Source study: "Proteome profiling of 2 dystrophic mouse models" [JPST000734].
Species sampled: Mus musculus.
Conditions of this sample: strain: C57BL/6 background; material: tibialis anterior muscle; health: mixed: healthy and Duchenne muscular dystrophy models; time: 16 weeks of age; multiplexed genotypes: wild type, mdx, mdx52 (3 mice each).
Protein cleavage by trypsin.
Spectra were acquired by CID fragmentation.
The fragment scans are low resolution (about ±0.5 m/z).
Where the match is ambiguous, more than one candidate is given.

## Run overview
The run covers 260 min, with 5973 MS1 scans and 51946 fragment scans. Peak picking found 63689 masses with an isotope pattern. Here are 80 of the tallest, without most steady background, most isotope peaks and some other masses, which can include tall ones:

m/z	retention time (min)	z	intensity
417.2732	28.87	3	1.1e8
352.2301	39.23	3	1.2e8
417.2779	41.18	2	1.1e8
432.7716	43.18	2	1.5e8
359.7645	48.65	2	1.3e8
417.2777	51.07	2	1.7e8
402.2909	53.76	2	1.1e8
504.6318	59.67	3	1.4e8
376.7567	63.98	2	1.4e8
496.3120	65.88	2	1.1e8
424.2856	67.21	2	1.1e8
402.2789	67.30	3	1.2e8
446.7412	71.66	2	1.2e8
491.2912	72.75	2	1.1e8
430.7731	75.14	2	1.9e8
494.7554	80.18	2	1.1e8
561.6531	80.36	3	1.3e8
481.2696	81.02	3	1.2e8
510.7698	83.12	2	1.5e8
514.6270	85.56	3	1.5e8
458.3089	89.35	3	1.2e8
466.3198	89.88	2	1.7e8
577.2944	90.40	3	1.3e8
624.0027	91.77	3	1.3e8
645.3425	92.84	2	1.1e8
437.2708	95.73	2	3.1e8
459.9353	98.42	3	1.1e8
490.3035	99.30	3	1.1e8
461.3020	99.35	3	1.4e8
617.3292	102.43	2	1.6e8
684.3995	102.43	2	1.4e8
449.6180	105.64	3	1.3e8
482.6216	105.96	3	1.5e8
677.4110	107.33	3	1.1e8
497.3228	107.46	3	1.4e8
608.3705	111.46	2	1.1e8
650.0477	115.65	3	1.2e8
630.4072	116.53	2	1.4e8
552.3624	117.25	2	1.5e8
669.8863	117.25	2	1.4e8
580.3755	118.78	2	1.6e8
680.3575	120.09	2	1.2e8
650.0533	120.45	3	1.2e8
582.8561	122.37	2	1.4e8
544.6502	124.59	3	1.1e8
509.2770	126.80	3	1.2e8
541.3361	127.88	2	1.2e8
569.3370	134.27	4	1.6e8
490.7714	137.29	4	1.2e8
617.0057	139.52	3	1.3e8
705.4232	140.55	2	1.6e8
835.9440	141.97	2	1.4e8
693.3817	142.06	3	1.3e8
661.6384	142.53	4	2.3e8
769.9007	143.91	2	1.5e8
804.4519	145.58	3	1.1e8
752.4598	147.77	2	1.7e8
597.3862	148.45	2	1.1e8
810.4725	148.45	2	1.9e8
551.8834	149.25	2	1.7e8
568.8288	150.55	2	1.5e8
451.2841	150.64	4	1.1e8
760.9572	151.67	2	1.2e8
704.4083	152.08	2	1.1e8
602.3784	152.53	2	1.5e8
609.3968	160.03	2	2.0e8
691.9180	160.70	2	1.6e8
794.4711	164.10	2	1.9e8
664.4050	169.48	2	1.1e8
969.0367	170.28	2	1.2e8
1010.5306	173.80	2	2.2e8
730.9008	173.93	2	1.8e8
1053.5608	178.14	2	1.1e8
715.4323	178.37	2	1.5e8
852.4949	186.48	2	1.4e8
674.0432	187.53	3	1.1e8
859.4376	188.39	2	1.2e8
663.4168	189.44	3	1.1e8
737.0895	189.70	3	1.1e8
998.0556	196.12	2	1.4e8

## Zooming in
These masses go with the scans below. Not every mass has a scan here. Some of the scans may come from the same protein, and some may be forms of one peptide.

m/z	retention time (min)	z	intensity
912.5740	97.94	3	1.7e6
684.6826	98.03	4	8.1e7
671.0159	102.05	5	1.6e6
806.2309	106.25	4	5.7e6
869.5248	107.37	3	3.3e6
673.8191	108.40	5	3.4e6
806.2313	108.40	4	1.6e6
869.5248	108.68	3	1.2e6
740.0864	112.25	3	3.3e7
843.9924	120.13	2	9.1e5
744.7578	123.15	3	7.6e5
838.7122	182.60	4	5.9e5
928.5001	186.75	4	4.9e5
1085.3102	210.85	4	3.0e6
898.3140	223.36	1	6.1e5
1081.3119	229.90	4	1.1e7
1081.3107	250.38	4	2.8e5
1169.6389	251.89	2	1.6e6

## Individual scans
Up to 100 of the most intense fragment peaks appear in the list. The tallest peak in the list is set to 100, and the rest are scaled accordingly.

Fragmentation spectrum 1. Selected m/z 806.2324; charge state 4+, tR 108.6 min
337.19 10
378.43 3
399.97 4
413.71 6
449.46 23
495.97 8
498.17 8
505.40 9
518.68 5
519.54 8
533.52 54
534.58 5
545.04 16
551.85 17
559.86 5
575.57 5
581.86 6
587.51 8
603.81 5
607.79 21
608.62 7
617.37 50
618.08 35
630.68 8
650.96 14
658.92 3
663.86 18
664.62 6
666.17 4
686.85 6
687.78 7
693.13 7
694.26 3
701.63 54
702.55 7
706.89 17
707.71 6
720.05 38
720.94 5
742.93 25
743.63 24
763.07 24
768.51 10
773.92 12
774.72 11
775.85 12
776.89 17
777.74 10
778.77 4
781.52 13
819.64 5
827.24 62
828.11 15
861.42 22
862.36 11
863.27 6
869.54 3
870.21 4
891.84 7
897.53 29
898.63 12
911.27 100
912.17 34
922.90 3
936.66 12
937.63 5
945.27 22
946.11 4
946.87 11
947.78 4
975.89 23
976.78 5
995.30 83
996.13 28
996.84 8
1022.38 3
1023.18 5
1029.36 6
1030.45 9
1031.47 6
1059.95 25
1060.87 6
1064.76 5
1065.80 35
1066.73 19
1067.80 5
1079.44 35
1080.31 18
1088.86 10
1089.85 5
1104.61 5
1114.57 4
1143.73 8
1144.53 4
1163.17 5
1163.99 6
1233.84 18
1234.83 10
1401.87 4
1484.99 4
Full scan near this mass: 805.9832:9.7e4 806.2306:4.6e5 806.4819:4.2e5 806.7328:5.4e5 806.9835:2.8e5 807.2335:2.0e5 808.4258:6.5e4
Top hit: [+229.1629]-K[+229.1629]PAAAPAPAPAPAPAPAK[+100.0160]PK[+229.1629]EEK[+229.1629]
Est. probability: 90%
Source protein: Myosin light chain 1/3, skeletal muscle isoform (Myl1, P05977)
Matched peaks: {"378.43": "b3^2+", "449.46": "b5^2+", "505.40": "y2", "533.52": "b7^2+", "545.04": "y5^2+", "587.51": "b1", "607.79": "y12^3+", "617.37": "b9^2+ or y3-17", "663.86": "y14^3+", "701.63": "b11^2+", "720.05": "y16^3+", "742.93": "y8^2+", "827.24": "y10^2+", "897.53": "b5", "898.63": "b5 iso1", "911.27": "y12^2+", "946.87": "y13^2+", "995.30": "y14^2+", "1030.45": "y15^2+", "1065.80": "b7", "1066.73": "b7 iso1", "1079.44": "y16^2+", "1088.86": "y5", "1089.85": "y5 iso1", "1163.17": "y18^2+", "1233.84": "b9", "1234.83": "b9 iso1", "1401.87": "b11", "1484.99": "y8"}

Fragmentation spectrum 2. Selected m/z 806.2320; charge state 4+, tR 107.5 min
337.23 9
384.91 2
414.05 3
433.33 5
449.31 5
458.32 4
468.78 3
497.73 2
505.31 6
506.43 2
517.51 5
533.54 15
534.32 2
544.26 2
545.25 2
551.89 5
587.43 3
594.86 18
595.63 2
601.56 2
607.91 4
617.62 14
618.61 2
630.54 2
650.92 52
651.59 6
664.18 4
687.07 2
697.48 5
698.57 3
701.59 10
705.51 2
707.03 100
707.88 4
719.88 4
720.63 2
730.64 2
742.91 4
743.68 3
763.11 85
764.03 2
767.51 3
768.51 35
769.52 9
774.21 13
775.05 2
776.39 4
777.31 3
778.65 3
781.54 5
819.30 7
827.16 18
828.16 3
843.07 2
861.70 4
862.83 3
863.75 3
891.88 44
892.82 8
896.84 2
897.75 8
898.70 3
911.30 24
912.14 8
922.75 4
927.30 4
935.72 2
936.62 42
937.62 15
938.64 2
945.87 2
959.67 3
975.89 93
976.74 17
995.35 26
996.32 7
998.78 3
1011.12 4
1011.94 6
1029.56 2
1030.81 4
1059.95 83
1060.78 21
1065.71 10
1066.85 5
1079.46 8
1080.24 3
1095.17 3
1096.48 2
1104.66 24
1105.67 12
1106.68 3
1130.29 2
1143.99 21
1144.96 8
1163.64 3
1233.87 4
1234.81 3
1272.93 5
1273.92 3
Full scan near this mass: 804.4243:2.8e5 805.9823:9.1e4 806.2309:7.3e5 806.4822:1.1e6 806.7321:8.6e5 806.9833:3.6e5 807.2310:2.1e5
The same precursor as scan 1. A modification may sit on another residue here, which would move the fragments between the two sites. The peaks in common include that scan's b7^2+, b9, b11^2+, y2, y10^2+, y12^2+, y14^2+ and y16^2+.
Top hit: [+229.1629]-K[+229.1629]PAAAPAPAPAPAPAPAK[+229.1629]PK[+100.0160]EEK[+229.1629]
Est. probability: 70%
Source protein: Myosin light chain 1/3, skeletal muscle isoform (Myl1, P05977), if the peptide is right
Matched peaks: {"505.31": "y2", "506.43": "y2 iso1", "533.54": "b7^2+", "587.43": "b1", "617.62": "b9^2+", "701.59": "b11^2+", "827.16": "y10^2+", "911.30": "y12^2+", "959.67": "y5", "995.35": "y14^2+", "1065.71": "b7", "1066.85": "b7 iso1", "1079.46": "y16^2+", "1233.87": "b9", "1234.81": "b9 iso1"}

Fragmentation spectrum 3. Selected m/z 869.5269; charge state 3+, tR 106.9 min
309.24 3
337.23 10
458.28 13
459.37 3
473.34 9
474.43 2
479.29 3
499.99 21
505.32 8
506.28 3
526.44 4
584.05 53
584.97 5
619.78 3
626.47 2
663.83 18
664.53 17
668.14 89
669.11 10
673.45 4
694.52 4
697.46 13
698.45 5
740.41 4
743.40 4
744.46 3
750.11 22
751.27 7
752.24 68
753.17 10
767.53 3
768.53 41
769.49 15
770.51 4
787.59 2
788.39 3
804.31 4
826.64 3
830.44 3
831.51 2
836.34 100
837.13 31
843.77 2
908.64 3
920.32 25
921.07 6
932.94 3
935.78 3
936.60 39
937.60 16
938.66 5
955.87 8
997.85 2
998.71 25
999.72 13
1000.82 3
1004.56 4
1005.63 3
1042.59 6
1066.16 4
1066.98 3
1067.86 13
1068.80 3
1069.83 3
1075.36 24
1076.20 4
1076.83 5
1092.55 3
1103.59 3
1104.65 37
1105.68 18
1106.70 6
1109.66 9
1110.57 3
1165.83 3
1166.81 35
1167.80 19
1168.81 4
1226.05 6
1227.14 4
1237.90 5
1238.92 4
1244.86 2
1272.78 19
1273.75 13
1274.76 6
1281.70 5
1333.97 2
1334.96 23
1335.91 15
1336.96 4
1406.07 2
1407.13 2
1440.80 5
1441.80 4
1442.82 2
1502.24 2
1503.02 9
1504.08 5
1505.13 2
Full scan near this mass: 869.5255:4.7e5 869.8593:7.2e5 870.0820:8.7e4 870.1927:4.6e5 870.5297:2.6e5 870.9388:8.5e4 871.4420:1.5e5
Top hit: [+229.1629]-K[+100.0160]PAAAPAPAPAPAPAPAK[+229.1629]PK[+229.1629]
Est. probability: 90%
Source protein: Myosin light chain 1/3, skeletal muscle isoform (Myl1, P05977)
Matched peaks: {"458.28": "b1", "459.37": "b1 iso1", "473.34": "y2", "474.43": "y2 iso1", "499.99": "y5^2+", "584.05": "y7^2+", "626.47": "b3", "668.14": "y9^2+", "697.46": "b4", "698.45": "b4 iso1", "752.24": "y11^2+", "768.53": "b5", "787.59": "y12^2+", "836.34": "y13^2+", "920.32": "y15^2+", "936.60": "b7", "937.60": "b7 iso1", "998.71": "y5", "999.72": "y5 iso1", "1067.86": "b18^2+", "1069.83": "y6", "1075.36": "y19^2+", "1104.65": "b9", "1105.68": "b9 iso1", "1166.81": "y7", "1167.80": "y7 iso1", "1237.90": "y8", "1238.92": "y8 iso1", "1272.78": "b11", "1273.75": "b11 iso1", "1334.96": "y9", "1335.91": "y9 iso1", "1406.07": "y10", "1407.13": "y10 iso1", "1440.80": "b13", "1441.80": "b13 iso1", "1503.02": "y11", "1504.08": "y11 iso1"}

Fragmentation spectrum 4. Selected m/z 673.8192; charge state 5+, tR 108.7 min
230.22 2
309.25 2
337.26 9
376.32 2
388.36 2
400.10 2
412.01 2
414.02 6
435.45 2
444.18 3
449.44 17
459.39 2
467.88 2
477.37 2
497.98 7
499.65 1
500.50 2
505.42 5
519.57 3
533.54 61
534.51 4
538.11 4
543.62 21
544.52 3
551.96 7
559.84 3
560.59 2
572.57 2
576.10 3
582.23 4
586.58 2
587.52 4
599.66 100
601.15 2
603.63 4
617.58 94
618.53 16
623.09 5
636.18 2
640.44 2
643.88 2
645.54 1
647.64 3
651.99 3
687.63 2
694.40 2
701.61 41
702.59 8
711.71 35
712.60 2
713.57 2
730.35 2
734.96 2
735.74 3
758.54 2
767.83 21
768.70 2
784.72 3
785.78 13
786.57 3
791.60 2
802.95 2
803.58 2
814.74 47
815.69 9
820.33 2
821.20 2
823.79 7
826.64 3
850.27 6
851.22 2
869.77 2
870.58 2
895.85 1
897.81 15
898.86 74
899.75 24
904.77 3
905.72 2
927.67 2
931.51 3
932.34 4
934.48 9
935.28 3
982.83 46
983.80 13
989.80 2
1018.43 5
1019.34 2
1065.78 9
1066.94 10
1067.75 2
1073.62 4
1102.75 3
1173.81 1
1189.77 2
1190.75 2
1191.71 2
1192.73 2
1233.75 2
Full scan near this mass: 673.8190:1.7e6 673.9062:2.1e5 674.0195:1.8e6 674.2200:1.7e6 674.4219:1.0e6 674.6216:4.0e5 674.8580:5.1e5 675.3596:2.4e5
Against scan 1, this peptide measures about 143.16 Da heavier. Recurring here: that scan's b1, b5, b5^2+, b7, b7^2+, b11^2+ and y2. Shifted by that mass, divided by the ion's charge: that scan's y8^2+ to 814.74, y10^2+ to 898.86, y12^2+ to 982.83, y13^2+ to 1018.43, y14^2+ to 1066.94.
Top hit: [+229.1629]-K[+229.1629]PAAAPAPAPAPAPAPAK[+229.1629]PK[+229.1629]E[+14.0157]EK[+229.1629]
Est. probability: 65%
Lower-ranked matches: [+229.1629]-K[+229.1629]PAAAPAPAPAPAPAPAK[+229.1629]PK[+229.1629]EE[+14.0157]K[+229.1629], probability 20%
Same sequence; the site is what is uncertain.
Source protein: Myosin light chain 1/3, skeletal muscle isoform (Myl1, P05977)
Matched peaks, taking the likeliest candidate: {"376.32": "y1", "449.44": "b5^2+", "505.42": "y2", "533.54": "b7^2+", "587.52": "b1", "617.58": "b9^2+", "701.61": "b11^2+", "711.71": "y14^3+", "767.83": "y16^3+", "785.78": "b13^2+", "814.74": "y8^2+", "826.64": "b4", "897.81": "b5", "898.86": "y10^2+", "934.48": "y11^2+", "982.83": "y12^2+", "1018.43": "y13^2+", "1065.78": "b7", "1066.94": "y14^2+", "1102.75": "y5"}

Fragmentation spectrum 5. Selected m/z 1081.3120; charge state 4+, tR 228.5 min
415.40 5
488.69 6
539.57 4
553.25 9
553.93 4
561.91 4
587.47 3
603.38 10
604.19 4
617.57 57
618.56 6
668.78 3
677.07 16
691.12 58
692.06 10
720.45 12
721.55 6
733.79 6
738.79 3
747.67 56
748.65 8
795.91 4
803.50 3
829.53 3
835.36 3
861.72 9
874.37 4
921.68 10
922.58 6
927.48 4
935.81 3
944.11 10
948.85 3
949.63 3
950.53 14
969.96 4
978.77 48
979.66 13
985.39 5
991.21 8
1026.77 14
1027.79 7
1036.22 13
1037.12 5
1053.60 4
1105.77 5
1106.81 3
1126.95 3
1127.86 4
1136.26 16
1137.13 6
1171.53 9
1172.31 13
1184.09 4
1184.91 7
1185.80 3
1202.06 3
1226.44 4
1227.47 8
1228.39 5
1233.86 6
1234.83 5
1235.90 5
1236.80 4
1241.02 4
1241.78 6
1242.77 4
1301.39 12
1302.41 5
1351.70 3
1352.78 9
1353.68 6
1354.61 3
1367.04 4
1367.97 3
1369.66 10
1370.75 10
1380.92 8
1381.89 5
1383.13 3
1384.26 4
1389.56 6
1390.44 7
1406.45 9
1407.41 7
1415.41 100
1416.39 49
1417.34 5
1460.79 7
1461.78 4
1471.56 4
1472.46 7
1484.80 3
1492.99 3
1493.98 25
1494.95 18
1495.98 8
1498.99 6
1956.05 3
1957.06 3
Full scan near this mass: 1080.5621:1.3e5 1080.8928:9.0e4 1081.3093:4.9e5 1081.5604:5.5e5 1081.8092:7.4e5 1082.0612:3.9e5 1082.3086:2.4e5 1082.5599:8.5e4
Top hit: [+229.1629]-K[+229.1629]IEFEQFLPMMQAISN[+0.9840]NK[+229.1629]DQGGYEDFVEGLR
Est. probability: 75%
Lower-ranked matches: [+229.1629]-K[+229.1629]IEFEQFLPMMQAISNN[+0.9840]K[+229.1629]DQGGYEDFVEGLR, probability 20%
Same sequence; the site is what is uncertain.
Source protein: Myosin light chain 1/3, skeletal muscle isoform (Myl1, P05977)
Matched peaks, taking the likeliest candidate: {"553.25": "b5^2+", "587.47": "b1", "617.57": "b6^2+", "691.12": "b7^2+ or y16^3+", "720.45": "y6", "721.55": "y6 iso1", "747.67": "b8^2+", "829.53": "b3", "835.36": "y7", "861.72": "b10^2+", "921.68": "y14^2+", "944.11": "y23^3+", "978.77": "y15^2+", "991.21": "b12^2+", "1026.77": "b13^2+", "1036.22": "y16^2+", "1105.77": "b5", "1106.81": "b5 iso1", "1136.26": "y18^2+", "1171.53": "y19^2+", "1233.86": "b6", "1234.83": "b6 iso1", "1235.90": "y20^2+", "1301.39": "y21^2+", "1351.70": "y12-18", "1352.78": "a7 or y12-17", "1369.66": "y12", "1370.75": "y12 iso1", "1380.92": "b7", "1381.89": "b7 iso1", "1406.45": "y23-18^2+", "1415.41": "y23^2+", "1484.80": "y13", "1493.98": "b8", "1494.95": "b8 iso1", "1956.05": "y15", "1957.06": "y15 iso1"}

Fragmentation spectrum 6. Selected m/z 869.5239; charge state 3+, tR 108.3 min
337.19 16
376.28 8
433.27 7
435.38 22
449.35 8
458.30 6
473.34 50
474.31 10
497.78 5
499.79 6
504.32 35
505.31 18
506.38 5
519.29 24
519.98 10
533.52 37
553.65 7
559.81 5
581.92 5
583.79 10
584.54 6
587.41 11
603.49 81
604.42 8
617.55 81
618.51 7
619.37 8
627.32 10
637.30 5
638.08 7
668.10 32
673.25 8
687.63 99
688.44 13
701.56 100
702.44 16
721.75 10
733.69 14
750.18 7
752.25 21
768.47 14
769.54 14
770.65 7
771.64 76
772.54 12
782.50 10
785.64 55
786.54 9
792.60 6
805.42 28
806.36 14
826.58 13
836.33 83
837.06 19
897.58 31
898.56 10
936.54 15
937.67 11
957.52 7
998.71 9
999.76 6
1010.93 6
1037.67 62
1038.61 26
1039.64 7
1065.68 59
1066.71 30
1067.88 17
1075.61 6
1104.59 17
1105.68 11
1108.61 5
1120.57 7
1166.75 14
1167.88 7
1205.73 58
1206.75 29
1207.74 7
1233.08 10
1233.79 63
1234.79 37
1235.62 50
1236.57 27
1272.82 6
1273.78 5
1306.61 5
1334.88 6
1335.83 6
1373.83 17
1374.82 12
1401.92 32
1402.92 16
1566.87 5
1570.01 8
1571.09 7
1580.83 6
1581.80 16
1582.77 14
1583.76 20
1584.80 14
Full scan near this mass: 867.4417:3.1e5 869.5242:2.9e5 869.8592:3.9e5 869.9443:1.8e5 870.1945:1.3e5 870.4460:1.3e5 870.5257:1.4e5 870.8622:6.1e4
Against scan 1, this peptide measures about 615.35 Da lighter. Recurring here: that scan's b1, b5, b5^2+, b7, b7^2+, b9 and b11. Moved by the same mass, divided by the ion's charge: scan 1's y5 to 473.34 (y2 here), y8^2+ to 435.38 (y5^2+ here), y10^2+ to 519.29 (y7^2+ here), y12^2+ to 603.49 (y9^2+ here), y14^2+ to 687.63 (y11^2+ here).
Top hit: [+229.1629]-K[+229.1629]PAAAPAPAPAPAPAPAK[+100.0160]PK[+229.1629]
Est. probability: 50%
Source protein: Myosin light chain 1/3, skeletal muscle isoform (Myl1, P05977), if the peptide is right
Matched peaks: {"376.28": "y1", "435.38": "y5^2+", "449.35": "b5^2+", "473.34": "y2", "474.31": "y2 iso1", "497.78": "b6^2+", "519.29": "y7^2+", "533.52": "b7^2+", "581.92": "b8^2+", "587.41": "b1", "603.49": "y9^2+", "617.55": "b9^2+", "687.63": "y11^2+", "701.56": "b11^2+ or y3", "750.18": "b12^2+", "771.64": "y13^2+", "772.54": "y4", "785.64": "b13^2+", "826.58": "b4", "897.58": "b5", "898.56": "b5 iso1", "1037.67": "y7", "1038.61": "y7 iso1", "1065.68": "b7", "1066.71": "b7 iso1", "1108.61": "y8", "1205.73": "y9", "1206.75": "y9 iso1", "1233.79": "b9", "1234.79": "b9 iso1", "1373.83": "y11", "1374.82": "y11 iso1", "1401.92": "b11", "1402.92": "b11 iso1", "1570.01": "b13", "1571.09": "b13 iso1"}

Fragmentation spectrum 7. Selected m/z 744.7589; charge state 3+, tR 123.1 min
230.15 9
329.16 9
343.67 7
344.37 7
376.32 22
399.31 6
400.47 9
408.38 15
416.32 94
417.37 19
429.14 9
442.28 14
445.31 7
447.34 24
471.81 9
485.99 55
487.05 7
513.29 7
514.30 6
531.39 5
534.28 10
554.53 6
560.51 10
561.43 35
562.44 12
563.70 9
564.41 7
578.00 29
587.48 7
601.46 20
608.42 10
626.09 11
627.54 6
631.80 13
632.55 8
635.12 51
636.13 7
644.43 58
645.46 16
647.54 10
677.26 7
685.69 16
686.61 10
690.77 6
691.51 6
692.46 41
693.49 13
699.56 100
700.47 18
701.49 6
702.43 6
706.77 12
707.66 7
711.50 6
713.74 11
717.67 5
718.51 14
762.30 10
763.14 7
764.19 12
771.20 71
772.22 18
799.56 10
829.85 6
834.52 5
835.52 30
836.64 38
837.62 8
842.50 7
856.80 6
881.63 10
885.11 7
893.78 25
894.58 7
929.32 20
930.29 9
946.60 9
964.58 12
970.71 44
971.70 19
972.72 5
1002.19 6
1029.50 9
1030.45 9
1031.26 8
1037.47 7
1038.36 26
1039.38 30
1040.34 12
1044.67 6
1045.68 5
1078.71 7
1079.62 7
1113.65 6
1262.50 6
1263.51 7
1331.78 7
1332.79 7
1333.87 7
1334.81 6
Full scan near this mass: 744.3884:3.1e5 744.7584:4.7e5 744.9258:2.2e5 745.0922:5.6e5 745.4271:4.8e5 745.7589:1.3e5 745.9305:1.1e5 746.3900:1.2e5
Top hit: [+229.1629]-K[+229.1629]VLGNPSNEE[+14.0157]MNAK[+229.1629]
Est. probability: 90%
Source protein: Myosin light chain 1/3, skeletal muscle isoform (Myl1, P05977)
Matched peaks: {"376.32": "y1", "400.47": "b3^2+", "429.14": "b4^2+", "447.34": "y2", "485.99": "b5^2+", "561.43": "y3", "562.44": "y3 iso1", "578.00": "b7^2+", "587.48": "b1", "626.09": "b8-18^2+", "631.80": "y9^2+", "635.12": "b8^2+", "692.46": "y4", "693.49": "y4 iso1", "699.56": "b9^2+", "771.20": "b10^2+", "799.56": "b3", "835.52": "y5", "836.64": "b11^2+", "856.80": "b4", "893.78": "b12^2+", "929.32": "b13^2+", "946.60": "y6-18", "964.58": "y6", "970.71": "b5", "971.70": "b5 iso1", "1078.71": "y7"}

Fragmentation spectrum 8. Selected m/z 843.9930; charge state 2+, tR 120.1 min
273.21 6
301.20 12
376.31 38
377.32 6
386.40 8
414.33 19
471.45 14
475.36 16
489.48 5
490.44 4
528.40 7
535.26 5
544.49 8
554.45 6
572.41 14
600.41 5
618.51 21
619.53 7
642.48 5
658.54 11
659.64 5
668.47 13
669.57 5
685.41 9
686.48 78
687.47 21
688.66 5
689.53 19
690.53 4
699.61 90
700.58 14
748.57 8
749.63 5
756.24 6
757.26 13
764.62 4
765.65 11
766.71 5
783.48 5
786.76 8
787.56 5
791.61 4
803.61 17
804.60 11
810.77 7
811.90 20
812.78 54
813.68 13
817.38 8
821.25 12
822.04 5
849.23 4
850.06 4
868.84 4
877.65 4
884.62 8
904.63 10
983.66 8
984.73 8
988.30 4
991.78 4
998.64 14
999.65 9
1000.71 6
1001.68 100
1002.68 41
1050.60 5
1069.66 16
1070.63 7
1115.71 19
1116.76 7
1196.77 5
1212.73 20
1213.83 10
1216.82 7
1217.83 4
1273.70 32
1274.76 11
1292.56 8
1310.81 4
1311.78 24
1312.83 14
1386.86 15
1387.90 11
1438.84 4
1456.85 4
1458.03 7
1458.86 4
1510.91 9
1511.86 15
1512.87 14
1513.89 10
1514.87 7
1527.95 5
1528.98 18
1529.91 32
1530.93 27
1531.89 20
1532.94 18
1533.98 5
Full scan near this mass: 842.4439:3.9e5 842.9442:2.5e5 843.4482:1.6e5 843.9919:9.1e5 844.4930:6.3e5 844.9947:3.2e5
Top hit: [+229.1629]-ALGTNPTNAE[+14.0157]VK[+229.1629]
Est. probability: 90%
Source protein: Myosin light chain 1/3, skeletal muscle isoform (Myl1, P05977)
Matched peaks: {"273.21": "a1", "301.20": "b1", "376.31": "y1", "377.32": "y1 iso1", "386.40": "a2", "414.33": "b2", "471.45": "b3", "475.36": "y2", "544.49": "a4", "554.45": "b4-18", "572.41": "b4", "618.51": "y3", "619.53": "y3 iso1", "658.54": "a5", "668.47": "b5-18", "686.48": "b5", "687.47": "b5 iso1", "689.53": "y4", "690.53": "y4 iso1", "783.48": "b6", "803.61": "y5", "804.60": "y5 iso1", "884.62": "b7", "904.63": "y6", "983.66": "y7-18", "984.73": "y7-17", "998.64": "b8", "999.65": "b8 iso1", "1001.68": "y7", "1002.68": "y7 iso1", "1069.66": "b9", "1070.63": "b9 iso1", "1115.71": "y8", "1116.76": "y8 iso1", "1212.73": "b10", "1213.83": "b10 iso1", "1216.82": "y9", "1217.83": "y9 iso1", "1273.70": "y10", "1274.76": "y10 iso1", "1311.78": "b11", "1312.83": "b11 iso1", "1386.86": "y11", "1387.90": "y11 iso1"}

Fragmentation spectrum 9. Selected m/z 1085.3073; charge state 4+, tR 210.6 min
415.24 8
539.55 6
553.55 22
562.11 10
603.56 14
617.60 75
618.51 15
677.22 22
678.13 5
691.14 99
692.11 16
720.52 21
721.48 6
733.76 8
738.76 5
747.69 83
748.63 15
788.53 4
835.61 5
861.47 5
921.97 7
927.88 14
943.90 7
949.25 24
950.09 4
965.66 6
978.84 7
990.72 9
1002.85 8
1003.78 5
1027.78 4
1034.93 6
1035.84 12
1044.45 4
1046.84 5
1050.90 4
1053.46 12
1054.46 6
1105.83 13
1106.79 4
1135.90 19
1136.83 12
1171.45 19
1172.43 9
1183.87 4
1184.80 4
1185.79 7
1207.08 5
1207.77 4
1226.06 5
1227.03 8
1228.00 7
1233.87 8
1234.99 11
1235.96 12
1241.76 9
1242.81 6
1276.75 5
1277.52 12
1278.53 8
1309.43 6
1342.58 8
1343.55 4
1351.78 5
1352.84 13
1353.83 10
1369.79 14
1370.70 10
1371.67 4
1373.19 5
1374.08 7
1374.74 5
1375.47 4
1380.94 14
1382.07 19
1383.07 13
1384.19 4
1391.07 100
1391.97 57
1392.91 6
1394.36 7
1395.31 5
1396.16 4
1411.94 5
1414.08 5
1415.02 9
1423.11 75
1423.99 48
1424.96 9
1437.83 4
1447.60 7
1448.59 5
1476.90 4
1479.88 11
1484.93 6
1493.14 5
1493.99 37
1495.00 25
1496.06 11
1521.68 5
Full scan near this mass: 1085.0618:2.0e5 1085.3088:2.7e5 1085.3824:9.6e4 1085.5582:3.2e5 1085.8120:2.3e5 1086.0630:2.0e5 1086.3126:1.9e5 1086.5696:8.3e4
Top hit: [+229.1629]-K[+229.1629]IEFEQFLPMM[+15.9949]QAISN[+0.9840]NK[+229.1629]DQGGYEDFVEGLR
Est. probability: 30%
Lower-ranked matches: [+229.1629]-K[+229.1629]IEFEQFLPMM[+15.9949]QAISNN[+0.9840]K[+229.1629]DQGGYEDFVEGLR, probability 30%; [+229.1629]-K[+229.1629]IEFEQFLPMM[+15.9949]QAISNNK[+229.1629]DQ[+0.9840]GGYEDFVEGLR, probability 20%; [+229.1629]-K[+229.1629]IEFEQFLPMM[+15.9949]Q[+0.9840]AISNNK[+229.1629]DQGGYEDFVEGLR, probability 5%
Same sequence; the site is what is uncertain.
Source protein: Myosin light chain 1/3, skeletal muscle isoform (Myl1, P05977)
Matched peaks, taking the likeliest candidate: {"553.55": "b5^2+", "617.60": "b6^2+", "691.14": "b7^2+ or y16^3+", "720.52": "y6", "721.48": "y6 iso1", "747.69": "b8^2+", "835.61": "y7", "949.25": "y23^3+", "978.84": "y15^2+", "1105.83": "b5", "1106.79": "b5 iso1", "1233.87": "b6", "1235.96": "y20^2+", "1241.76": "y11", "1242.81": "y11 iso1", "1309.43": "y21^2+", "1351.78": "y12-18", "1369.79": "y12", "1370.70": "y12 iso1", "1374.74": "y22^2+", "1380.94": "b7", "1423.11": "y23^2+", "1479.88": "y24^2+", "1484.93": "y13", "1493.99": "b8", "1495.00": "b8 iso1"}

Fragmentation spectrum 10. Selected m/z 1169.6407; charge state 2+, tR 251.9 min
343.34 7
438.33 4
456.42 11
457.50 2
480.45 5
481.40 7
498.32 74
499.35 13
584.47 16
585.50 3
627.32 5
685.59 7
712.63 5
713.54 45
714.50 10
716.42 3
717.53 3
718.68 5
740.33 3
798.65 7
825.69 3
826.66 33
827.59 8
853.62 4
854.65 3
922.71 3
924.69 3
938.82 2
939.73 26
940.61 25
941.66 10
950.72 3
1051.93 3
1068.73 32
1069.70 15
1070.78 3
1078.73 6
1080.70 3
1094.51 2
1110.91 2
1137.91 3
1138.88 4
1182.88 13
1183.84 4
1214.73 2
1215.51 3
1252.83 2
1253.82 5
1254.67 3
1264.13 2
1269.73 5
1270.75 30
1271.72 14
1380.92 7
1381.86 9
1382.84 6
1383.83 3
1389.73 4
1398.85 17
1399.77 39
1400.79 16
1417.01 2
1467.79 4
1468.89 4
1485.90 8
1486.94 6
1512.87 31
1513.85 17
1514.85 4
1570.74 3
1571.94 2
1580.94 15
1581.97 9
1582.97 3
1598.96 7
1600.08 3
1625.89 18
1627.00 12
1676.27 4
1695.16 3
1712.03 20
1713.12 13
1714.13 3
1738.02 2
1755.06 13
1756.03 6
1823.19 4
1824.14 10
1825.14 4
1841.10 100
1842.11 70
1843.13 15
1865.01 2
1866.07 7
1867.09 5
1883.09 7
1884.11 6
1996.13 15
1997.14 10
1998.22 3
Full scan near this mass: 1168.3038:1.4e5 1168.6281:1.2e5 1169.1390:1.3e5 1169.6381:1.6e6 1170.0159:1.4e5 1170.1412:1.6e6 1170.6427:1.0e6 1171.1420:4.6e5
Top hit: [+229.1629]-LLQEILENSESLLEPPER
Est. probability: 99%
Source protein: Junctophilin-2 (Jph2, Q9ET78)
Matched peaks: {"343.34": "b1", "438.33": "b2-18", "456.42": "b2", "457.50": "b2 iso1", "481.40": "y4-17", "498.32": "y4", "499.35": "y4 iso1", "584.47": "b3", "585.50": "b3 iso1", "627.32": "y5", "685.59": "a4", "713.54": "b4", "714.50": "b4 iso1", "798.65": "a5", "826.66": "b5", "827.59": "b5 iso1", "853.62": "y7", "854.65": "y7 iso1", "922.71": "b6-17", "939.73": "b6", "940.61": "y8", "941.66": "y8 iso1", "1068.73": "b7", "1069.70": "y9", "1070.78": "y9 iso1", "1182.88": "b8", "1183.84": "b8 iso1", "1252.83": "b9-17", "1269.73": "b9", "1270.75": "y11", "1271.72": "y11 iso1", "1380.92": "b10-18", "1381.86": "b10-17", "1382.84": "b10-17 iso1", "1398.85": "b10", "1399.77": "y12", "1400.79": "y12 iso1", "1467.79": "b11-18", "1468.89": "b11-17", "1485.90": "b11", "1486.94": "b11 iso1", "1512.87": "y13", "1513.85": "y13 iso1", "1580.94": "b12-18", "1598.96": "b12", "1600.08": "b12 iso1", "1625.89": "y14", "1627.00": "y14 iso1", "1695.16": "b13-17", "1712.03": "b13", "1713.12": "b13 iso1", "1738.02": "y15-17", "1755.06": "y15", "1756.03": "y15 iso1", "1823.19": "b14-18", "1824.14": "b14-17", "1825.14": "b14-17 iso1", "1841.10": "b14", "1842.11": "b14 iso1", "1865.01": "y16-18", "1866.07": "y16-17", "1867.09": "y16-17 iso1", "1883.09": "y16", "1884.11": "y16 iso1", "1996.13": "y17", "1997.14": "y17 iso1"}

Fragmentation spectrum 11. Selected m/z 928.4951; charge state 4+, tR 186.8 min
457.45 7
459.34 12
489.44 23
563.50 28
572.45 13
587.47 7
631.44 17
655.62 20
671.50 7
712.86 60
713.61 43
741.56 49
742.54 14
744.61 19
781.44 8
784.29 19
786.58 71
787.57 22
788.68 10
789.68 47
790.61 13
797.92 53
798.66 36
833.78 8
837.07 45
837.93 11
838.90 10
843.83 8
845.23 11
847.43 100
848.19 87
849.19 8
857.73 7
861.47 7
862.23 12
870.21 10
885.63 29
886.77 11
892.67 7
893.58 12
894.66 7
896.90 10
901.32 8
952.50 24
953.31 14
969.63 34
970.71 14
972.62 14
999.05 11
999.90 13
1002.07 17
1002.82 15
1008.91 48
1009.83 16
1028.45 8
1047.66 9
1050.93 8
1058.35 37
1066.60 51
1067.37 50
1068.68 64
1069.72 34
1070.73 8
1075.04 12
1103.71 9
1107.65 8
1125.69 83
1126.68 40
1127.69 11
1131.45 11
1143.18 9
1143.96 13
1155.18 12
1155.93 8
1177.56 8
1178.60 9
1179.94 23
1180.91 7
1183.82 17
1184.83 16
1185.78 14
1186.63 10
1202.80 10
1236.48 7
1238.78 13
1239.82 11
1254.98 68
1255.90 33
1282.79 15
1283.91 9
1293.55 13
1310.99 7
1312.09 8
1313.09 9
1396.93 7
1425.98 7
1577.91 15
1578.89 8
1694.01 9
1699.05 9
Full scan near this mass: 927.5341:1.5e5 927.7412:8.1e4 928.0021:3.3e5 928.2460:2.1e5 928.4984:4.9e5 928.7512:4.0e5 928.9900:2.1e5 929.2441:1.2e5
Top hit: no reliable match

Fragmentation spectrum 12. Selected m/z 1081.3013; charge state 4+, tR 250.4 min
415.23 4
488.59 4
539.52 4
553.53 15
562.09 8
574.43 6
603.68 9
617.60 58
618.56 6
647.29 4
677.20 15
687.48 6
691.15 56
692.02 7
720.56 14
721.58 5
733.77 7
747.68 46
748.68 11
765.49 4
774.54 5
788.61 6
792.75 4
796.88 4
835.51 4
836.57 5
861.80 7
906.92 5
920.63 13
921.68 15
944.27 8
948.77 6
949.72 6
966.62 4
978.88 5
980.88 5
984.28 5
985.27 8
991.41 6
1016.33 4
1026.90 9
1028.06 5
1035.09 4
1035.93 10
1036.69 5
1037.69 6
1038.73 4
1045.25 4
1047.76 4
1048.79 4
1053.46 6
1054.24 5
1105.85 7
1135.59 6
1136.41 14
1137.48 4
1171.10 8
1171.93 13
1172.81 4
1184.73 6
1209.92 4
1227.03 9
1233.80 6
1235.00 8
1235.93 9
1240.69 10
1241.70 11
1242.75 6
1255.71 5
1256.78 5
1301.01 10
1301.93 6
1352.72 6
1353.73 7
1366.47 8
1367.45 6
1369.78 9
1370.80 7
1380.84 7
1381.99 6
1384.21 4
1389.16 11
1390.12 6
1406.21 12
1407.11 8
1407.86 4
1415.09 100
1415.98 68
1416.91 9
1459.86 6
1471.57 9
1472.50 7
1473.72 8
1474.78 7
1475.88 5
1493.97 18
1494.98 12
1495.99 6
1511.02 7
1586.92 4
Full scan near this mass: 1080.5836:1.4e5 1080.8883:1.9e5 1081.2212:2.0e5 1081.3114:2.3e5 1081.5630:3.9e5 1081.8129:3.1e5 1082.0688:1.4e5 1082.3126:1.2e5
Top hit: [+229.1629]-K[+229.1629]IEFEQFLPMMQAISNN[+0.9840]K[+229.1629]DQGGYEDFVEGLR
Est. probability: 45%
Lower-ranked matches: [+229.1629]-K[+229.1629]IEFEQFLPMMQAISNNK[+229.1629]DQ[+0.9840]GGYEDFVEGLR, probability 25%; [+229.1629]-K[+229.1629]IEFEQFLPMMQ[+0.9840]AISNNK[+229.1629]DQGGYEDFVEGLR, probability 10%; [+229.1629]-K[+229.1629]IEFEQFLPMMQAISN[+0.9840]NK[+229.1629]DQGGYEDFVEGLR, probability 5%
Same sequence; the site is what is uncertain.
Source protein: Myosin light chain 1/3, skeletal muscle isoform (Myl1, P05977)
Matched peaks, taking the likeliest candidate: {"553.53": "b5^2+", "617.60": "b6^2+", "691.15": "b7^2+ or y16^3+", "720.56": "y6", "721.58": "y6 iso1", "747.68": "b8^2+", "835.51": "y7", "921.68": "y14^2+", "944.27": "y23^3+", "1026.90": "b13^2+", "1035.93": "y16^2+", "1105.85": "b5", "1136.41": "y18^2+", "1171.93": "y19^2+", "1184.73": "y10", "1233.80": "b6", "1235.93": "y20^2+", "1241.70": "y11", "1242.75": "y11 iso1", "1301.01": "y21^2+", "1369.78": "y12", "1370.80": "y12 iso1", "1380.84": "b7", "1381.99": "b7 iso1", "1406.21": "y23-18^2+", "1415.09": "y23^2+", "1471.57": "y24^2+", "1493.97": "b8", "1494.98": "b8 iso1"}

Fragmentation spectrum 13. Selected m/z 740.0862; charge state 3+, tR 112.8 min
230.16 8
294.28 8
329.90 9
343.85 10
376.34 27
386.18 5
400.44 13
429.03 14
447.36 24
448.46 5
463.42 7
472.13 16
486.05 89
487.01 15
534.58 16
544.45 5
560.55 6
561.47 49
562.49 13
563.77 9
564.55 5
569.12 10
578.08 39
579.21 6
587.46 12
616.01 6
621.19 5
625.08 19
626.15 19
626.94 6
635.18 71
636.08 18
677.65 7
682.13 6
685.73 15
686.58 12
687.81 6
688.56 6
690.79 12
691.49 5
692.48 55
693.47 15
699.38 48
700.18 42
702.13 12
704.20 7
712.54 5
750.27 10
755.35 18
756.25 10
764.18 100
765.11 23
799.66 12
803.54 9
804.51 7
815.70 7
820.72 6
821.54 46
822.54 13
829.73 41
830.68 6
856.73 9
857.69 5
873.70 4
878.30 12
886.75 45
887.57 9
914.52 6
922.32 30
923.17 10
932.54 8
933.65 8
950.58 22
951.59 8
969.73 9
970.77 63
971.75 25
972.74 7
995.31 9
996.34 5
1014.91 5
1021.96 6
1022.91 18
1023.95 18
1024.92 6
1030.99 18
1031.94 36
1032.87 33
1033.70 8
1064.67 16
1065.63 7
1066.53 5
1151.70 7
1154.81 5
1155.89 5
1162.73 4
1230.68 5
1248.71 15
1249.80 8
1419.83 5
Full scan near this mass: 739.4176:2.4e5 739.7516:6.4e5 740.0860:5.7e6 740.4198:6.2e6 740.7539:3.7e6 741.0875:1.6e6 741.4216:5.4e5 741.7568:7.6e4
Relative to scan 7, this peptide measures about 14.02 Da lighter. Recurring here: that scan's b5^2+, b7^2+, b8^2+, b9^2+, y1, y2, y3 and y4. Shifted by that mass, divided by the ion's charge: scan 7's b10^2+ to 764.18, b11^2+ to 829.73, b12^2+ to 886.75, b13^2+ to 922.32, y5 to 821.54.
Top hit: [+229.1629]-K[+229.1629]VLGNPSNEEMNAK[+229.1629]
Est. probability: 99%
Source protein: Myosin light chain 1/3, skeletal muscle isoform (Myl1, P05977)
Matched peaks: {"294.28": "b1^2+", "343.85": "b2^2+", "376.34": "y1", "400.44": "b3^2+", "429.03": "b4^2+", "447.36": "y2", "448.46": "y2 iso1", "486.05": "b5^2+", "534.58": "b6^2+", "544.45": "y3-17", "561.47": "y3", "562.49": "y3 iso1", "569.12": "b7-18^2+", "578.08": "b7^2+", "587.46": "b1", "616.01": "y9-18^2+", "625.08": "y9^2+", "635.18": "b8^2+", "682.13": "y10^2+", "692.48": "y4", "693.47": "y4 iso1", "699.38": "b9^2+", "764.18": "b10^2+", "799.66": "b3", "803.54": "y5-18", "821.54": "y5", "822.54": "y5 iso1", "829.73": "b11^2+", "856.73": "b4", "857.69": "b4 iso1", "886.75": "b12^2+", "922.32": "b13^2+", "932.54": "y6-18", "950.58": "y6", "951.59": "y6 iso1", "970.77": "b5", "971.75": "b5 iso1", "1064.67": "y7", "1065.63": "y7 iso1", "1151.70": "y8", "1154.81": "b7", "1155.89": "b7 iso1", "1230.68": "y9-18", "1248.71": "y9", "1249.80": "y9 iso1", "1419.83": "y11"}

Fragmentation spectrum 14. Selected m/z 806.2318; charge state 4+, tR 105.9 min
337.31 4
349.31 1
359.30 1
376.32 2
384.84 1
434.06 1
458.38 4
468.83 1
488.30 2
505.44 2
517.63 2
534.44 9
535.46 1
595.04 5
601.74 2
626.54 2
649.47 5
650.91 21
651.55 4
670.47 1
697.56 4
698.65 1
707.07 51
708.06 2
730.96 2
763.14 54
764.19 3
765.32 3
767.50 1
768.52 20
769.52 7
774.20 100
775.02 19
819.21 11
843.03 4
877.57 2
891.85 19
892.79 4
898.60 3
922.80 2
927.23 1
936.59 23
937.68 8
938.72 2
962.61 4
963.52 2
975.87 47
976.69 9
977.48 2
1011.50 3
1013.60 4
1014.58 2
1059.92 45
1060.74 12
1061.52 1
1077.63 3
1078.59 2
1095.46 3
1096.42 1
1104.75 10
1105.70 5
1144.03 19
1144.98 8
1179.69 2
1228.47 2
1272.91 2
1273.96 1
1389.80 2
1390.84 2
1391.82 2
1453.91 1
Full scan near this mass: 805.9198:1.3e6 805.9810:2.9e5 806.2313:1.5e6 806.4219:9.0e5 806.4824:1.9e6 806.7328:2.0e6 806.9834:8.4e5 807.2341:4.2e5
Against scan 3, the neutral mass is about 615.34 Da heavier. Shared peaks include scan 3's b1, b4, b5, b7, b9 and b11. Shifted by that mass, divided by the ion's charge: scan 3's y7^2+ to 891.85 (y10^2+ here), y9^2+ to 975.87 (y12^2+ here), y11^2+ to 1059.92 (y14^2+ here), y12^2+ to 1095.46 (y15^2+ here), y13^2+ to 1144.03 (y16^2+ here).
Top hit: [+229.1629]-K[+100.0160]PAAAPAPAPAPAPAPAK[+229.1629]PK[+229.1629]EEK[+229.1629]
Est. probability: 90%
Source protein: Myosin light chain 1/3, skeletal muscle isoform (Myl1, P05977)
Matched peaks: {"458.38": "b1", "505.44": "y2", "517.63": "b8^2+", "650.91": "y12^3+", "697.56": "b4", "698.65": "b4 iso1", "707.07": "y14^3+", "763.14": "y16^3+", "768.52": "b5", "819.21": "y18^3+", "891.85": "y10^2+", "936.59": "b7", "937.68": "b7 iso1", "975.87": "y12^2+", "1011.50": "y13^2+", "1059.92": "y14^2+", "1095.46": "y15^2+", "1104.75": "b9", "1105.70": "b9 iso1", "1144.03": "y16^2+", "1272.91": "b11", "1273.96": "b11 iso1"}

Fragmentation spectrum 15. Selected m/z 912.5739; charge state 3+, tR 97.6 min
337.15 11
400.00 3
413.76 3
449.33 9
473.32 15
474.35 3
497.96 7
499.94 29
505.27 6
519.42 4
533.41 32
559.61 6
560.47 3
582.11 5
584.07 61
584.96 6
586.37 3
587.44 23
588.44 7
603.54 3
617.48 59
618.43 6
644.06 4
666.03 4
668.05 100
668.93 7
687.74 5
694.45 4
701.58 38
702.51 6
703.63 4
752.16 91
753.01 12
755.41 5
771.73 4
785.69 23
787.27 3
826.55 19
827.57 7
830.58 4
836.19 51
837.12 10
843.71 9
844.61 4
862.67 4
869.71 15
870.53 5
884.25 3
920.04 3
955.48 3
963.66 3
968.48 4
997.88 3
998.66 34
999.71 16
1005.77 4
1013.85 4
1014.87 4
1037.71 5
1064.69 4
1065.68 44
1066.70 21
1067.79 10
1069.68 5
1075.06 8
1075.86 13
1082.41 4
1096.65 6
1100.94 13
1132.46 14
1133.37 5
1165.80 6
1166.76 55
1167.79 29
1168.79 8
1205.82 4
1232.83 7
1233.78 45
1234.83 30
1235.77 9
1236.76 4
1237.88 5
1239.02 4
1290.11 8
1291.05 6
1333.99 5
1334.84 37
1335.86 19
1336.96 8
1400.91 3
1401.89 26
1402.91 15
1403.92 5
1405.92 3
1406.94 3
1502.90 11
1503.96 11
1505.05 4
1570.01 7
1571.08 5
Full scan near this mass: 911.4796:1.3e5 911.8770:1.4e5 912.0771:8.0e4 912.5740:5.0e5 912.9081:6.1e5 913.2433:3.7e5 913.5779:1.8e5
Compared with scan 3, this peptide measures about 129.14 Da heavier. Shared peaks include scan 3's y9, y9^2+, y10, y11, y11^2+, y13^2+, y15^2+ and y19^2+. Shifted by that mass: scan 3's b1 to 587.44, b4 to 826.55, b7 to 1065.68, b9 to 1233.78, b11 to 1401.89.
Top hit: [+229.1629]-K[+229.1629]PAAAPAPAPAPAPAPAK[+229.1629]PK[+229.1629]
Est. probability: 99%
Source protein: Myosin light chain 1/3, skeletal muscle isoform (Myl1, P05977)
Matched peaks: {"413.76": "b4^2+", "449.33": "b5^2+", "473.32": "y2", "474.35": "y2 iso1", "499.94": "y5^2+", "533.41": "b7^2+", "584.07": "y7^2+", "587.44": "b1", "588.44": "b1 iso1", "617.48": "b9^2+", "666.03": "b10^2+", "668.05": "y9^2+", "701.58": "b11^2+", "752.16": "y11^2+", "785.69": "b13^2+", "826.55": "b4", "827.57": "b4 iso1", "830.58": "y3", "836.19": "y13^2+", "869.71": "b15^2+", "920.04": "y15^2+", "998.66": "y5", "999.71": "y5 iso1", "1037.71": "a7", "1065.68": "b7", "1066.70": "b7 iso1", "1069.68": "y6", "1075.06": "y19^2+", "1132.46": "b18^2+", "1166.76": "y7", "1167.79": "y7 iso1", "1205.82": "a9", "1233.78": "b9", "1234.83": "b9 iso1", "1237.88": "y8", "1239.02": "y8 iso1", "1334.84": "y9", "1335.86": "y9 iso1", "1401.89": "b11", "1402.91": "b11 iso1", "1405.92": "y10", "1406.94": "y10 iso1", "1502.90": "y11", "1503.96": "y11 iso1", "1570.01": "b13", "1571.08": "b13 iso1"}

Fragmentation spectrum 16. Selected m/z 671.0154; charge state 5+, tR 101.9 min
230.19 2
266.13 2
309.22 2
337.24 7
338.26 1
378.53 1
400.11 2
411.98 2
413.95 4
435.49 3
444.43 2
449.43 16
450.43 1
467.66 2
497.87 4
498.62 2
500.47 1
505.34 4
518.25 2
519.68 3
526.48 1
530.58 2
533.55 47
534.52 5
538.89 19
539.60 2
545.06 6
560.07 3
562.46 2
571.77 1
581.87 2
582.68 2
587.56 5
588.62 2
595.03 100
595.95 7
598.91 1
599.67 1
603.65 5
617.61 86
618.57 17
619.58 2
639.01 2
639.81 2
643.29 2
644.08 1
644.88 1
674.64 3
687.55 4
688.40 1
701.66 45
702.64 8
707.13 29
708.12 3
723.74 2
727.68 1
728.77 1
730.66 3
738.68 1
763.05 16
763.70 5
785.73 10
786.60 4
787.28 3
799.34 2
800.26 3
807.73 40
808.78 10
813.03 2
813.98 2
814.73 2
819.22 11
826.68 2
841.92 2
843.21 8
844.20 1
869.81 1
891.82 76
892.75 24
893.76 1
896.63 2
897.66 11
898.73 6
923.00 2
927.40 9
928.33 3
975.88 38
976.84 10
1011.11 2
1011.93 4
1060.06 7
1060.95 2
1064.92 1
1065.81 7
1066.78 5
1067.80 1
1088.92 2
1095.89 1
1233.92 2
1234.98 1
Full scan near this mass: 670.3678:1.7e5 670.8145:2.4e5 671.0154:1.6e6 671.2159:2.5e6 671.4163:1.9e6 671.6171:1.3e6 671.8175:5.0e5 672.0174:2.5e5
Compared with scan 1, the neutral mass is about 129.14 Da heavier. Recurring here: that scan's b1, b5, b5^2+, b7, b7^2+, b9, b11^2+ and y2. Moved by the same mass, divided by the ion's charge: scan 1's y8^2+ to 807.73, y10^2+ to 891.82, y12^2+ to 975.88, y14^3+ to 707.13, y16^3+ to 763.05.
Top hit: [+229.1629]-K[+229.1629]PAAAPAPAPAPAPAPAK[+229.1629]PK[+229.1629]EEK[+229.1629]
Est. probability: 99%
Source protein: Myosin light chain 1/3, skeletal muscle isoform (Myl1, P05977)
Matched peaks: {"413.95": "b4^2+", "449.43": "b5^2+", "497.87": "b6^2+", "505.34": "y2", "533.55": "b7^2+", "581.87": "b8^2+", "587.56": "b1", "588.62": "b1 iso1", "617.61": "b9^2+", "701.66": "b11^2+", "707.13": "y14^3+", "763.05": "y16^3+", "785.73": "b13^2+", "807.73": "y8^2+", "819.22": "y18^3+", "891.82": "y10^2+", "897.66": "b5", "898.73": "b5 iso1", "927.40": "y11^2+", "975.88": "y12^2+", "1065.81": "b7", "1066.78": "b7 iso1", "1233.92": "b9", "1234.98": "b9 iso1"}

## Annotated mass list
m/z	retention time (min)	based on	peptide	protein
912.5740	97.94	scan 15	[+229.1629]-K[+229.1629]PAAAPAPAPAPAPAPAK[+229.1629]PK[+229.1629]	Myl1
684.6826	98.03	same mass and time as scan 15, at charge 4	[+229.1629]-K[+229.1629]PAAAPAPAPAPAPAPAK[+229.1629]PK[+229.1629]	Myl1
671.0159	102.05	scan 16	[+229.1629]-K[+229.1629]PAAAPAPAPAPAPAPAK[+229.1629]PK[+229.1629]EEK[+229.1629]	Myl1
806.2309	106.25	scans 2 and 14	[+229.1629]-K[+100.0160]PAAAPAPAPAPAPAPAK[+229.1629]PK[+229.1629]EEK[+229.1629]	Myl1
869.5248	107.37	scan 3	[+229.1629]-K[+100.0160]PAAAPAPAPAPAPAPAK[+229.1629]PK[+229.1629]	Myl1
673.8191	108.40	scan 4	[+229.1629]-K[+229.1629]PAAAPAPAPAPAPAPAK[+229.1629]PK[+229.1629]E[+14.0157]EK[+229.1629] (site uncertain)	Myl1
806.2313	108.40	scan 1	[+229.1629]-K[+229.1629]PAAAPAPAPAPAPAPAK[+100.0160]PK[+229.1629]EEK[+229.1629]	Myl1
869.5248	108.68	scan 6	[+229.1629]-K[+229.1629]PAAAPAPAPAPAPAPAK[+100.0160]PK[+229.1629] (uncertain)	Myl1, if the peptide is right
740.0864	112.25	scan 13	[+229.1629]-K[+229.1629]VLGNPSNEEMNAK[+229.1629]	Myl1
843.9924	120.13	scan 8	[+229.1629]-ALGTNPTNAE[+14.0157]VK[+229.1629]	Myl1
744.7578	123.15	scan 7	[+229.1629]-K[+229.1629]VLGNPSNEE[+14.0157]MNAK[+229.1629]	Myl1
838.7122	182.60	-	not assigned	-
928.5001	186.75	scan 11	not assigned	-
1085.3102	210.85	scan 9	[+229.1629]-K[+229.1629]IEFEQFLPMM[+15.9949]QAISN[+0.9840]NK[+229.1629]DQGGYEDFVEGLR (site uncertain)	Myl1
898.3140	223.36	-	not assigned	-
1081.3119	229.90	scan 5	[+229.1629]-K[+229.1629]IEFEQFLPMMQAISN[+0.9840]NK[+229.1629]DQGGYEDFVEGLR (site uncertain)	Myl1
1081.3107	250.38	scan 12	[+229.1629]-K[+229.1629]IEFEQFLPMMQAISNN[+0.9840]K[+229.1629]DQGGYEDFVEGLR (site uncertain)	Myl1
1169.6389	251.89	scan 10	[+229.1629]-LLQEILENSESLLEPPER	Jph2

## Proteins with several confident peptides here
- Scans 1, 3, 4, 5, 7, 8, 9, 12, 13, 14, 15 and 16: 5 peptides of Myosin light chain 1/3, skeletal muscle isoform (Myl1, P05977). These scans cover residues 9-31 and 75-131 of its 188 residues. Scans 2 and 6 may belong here too.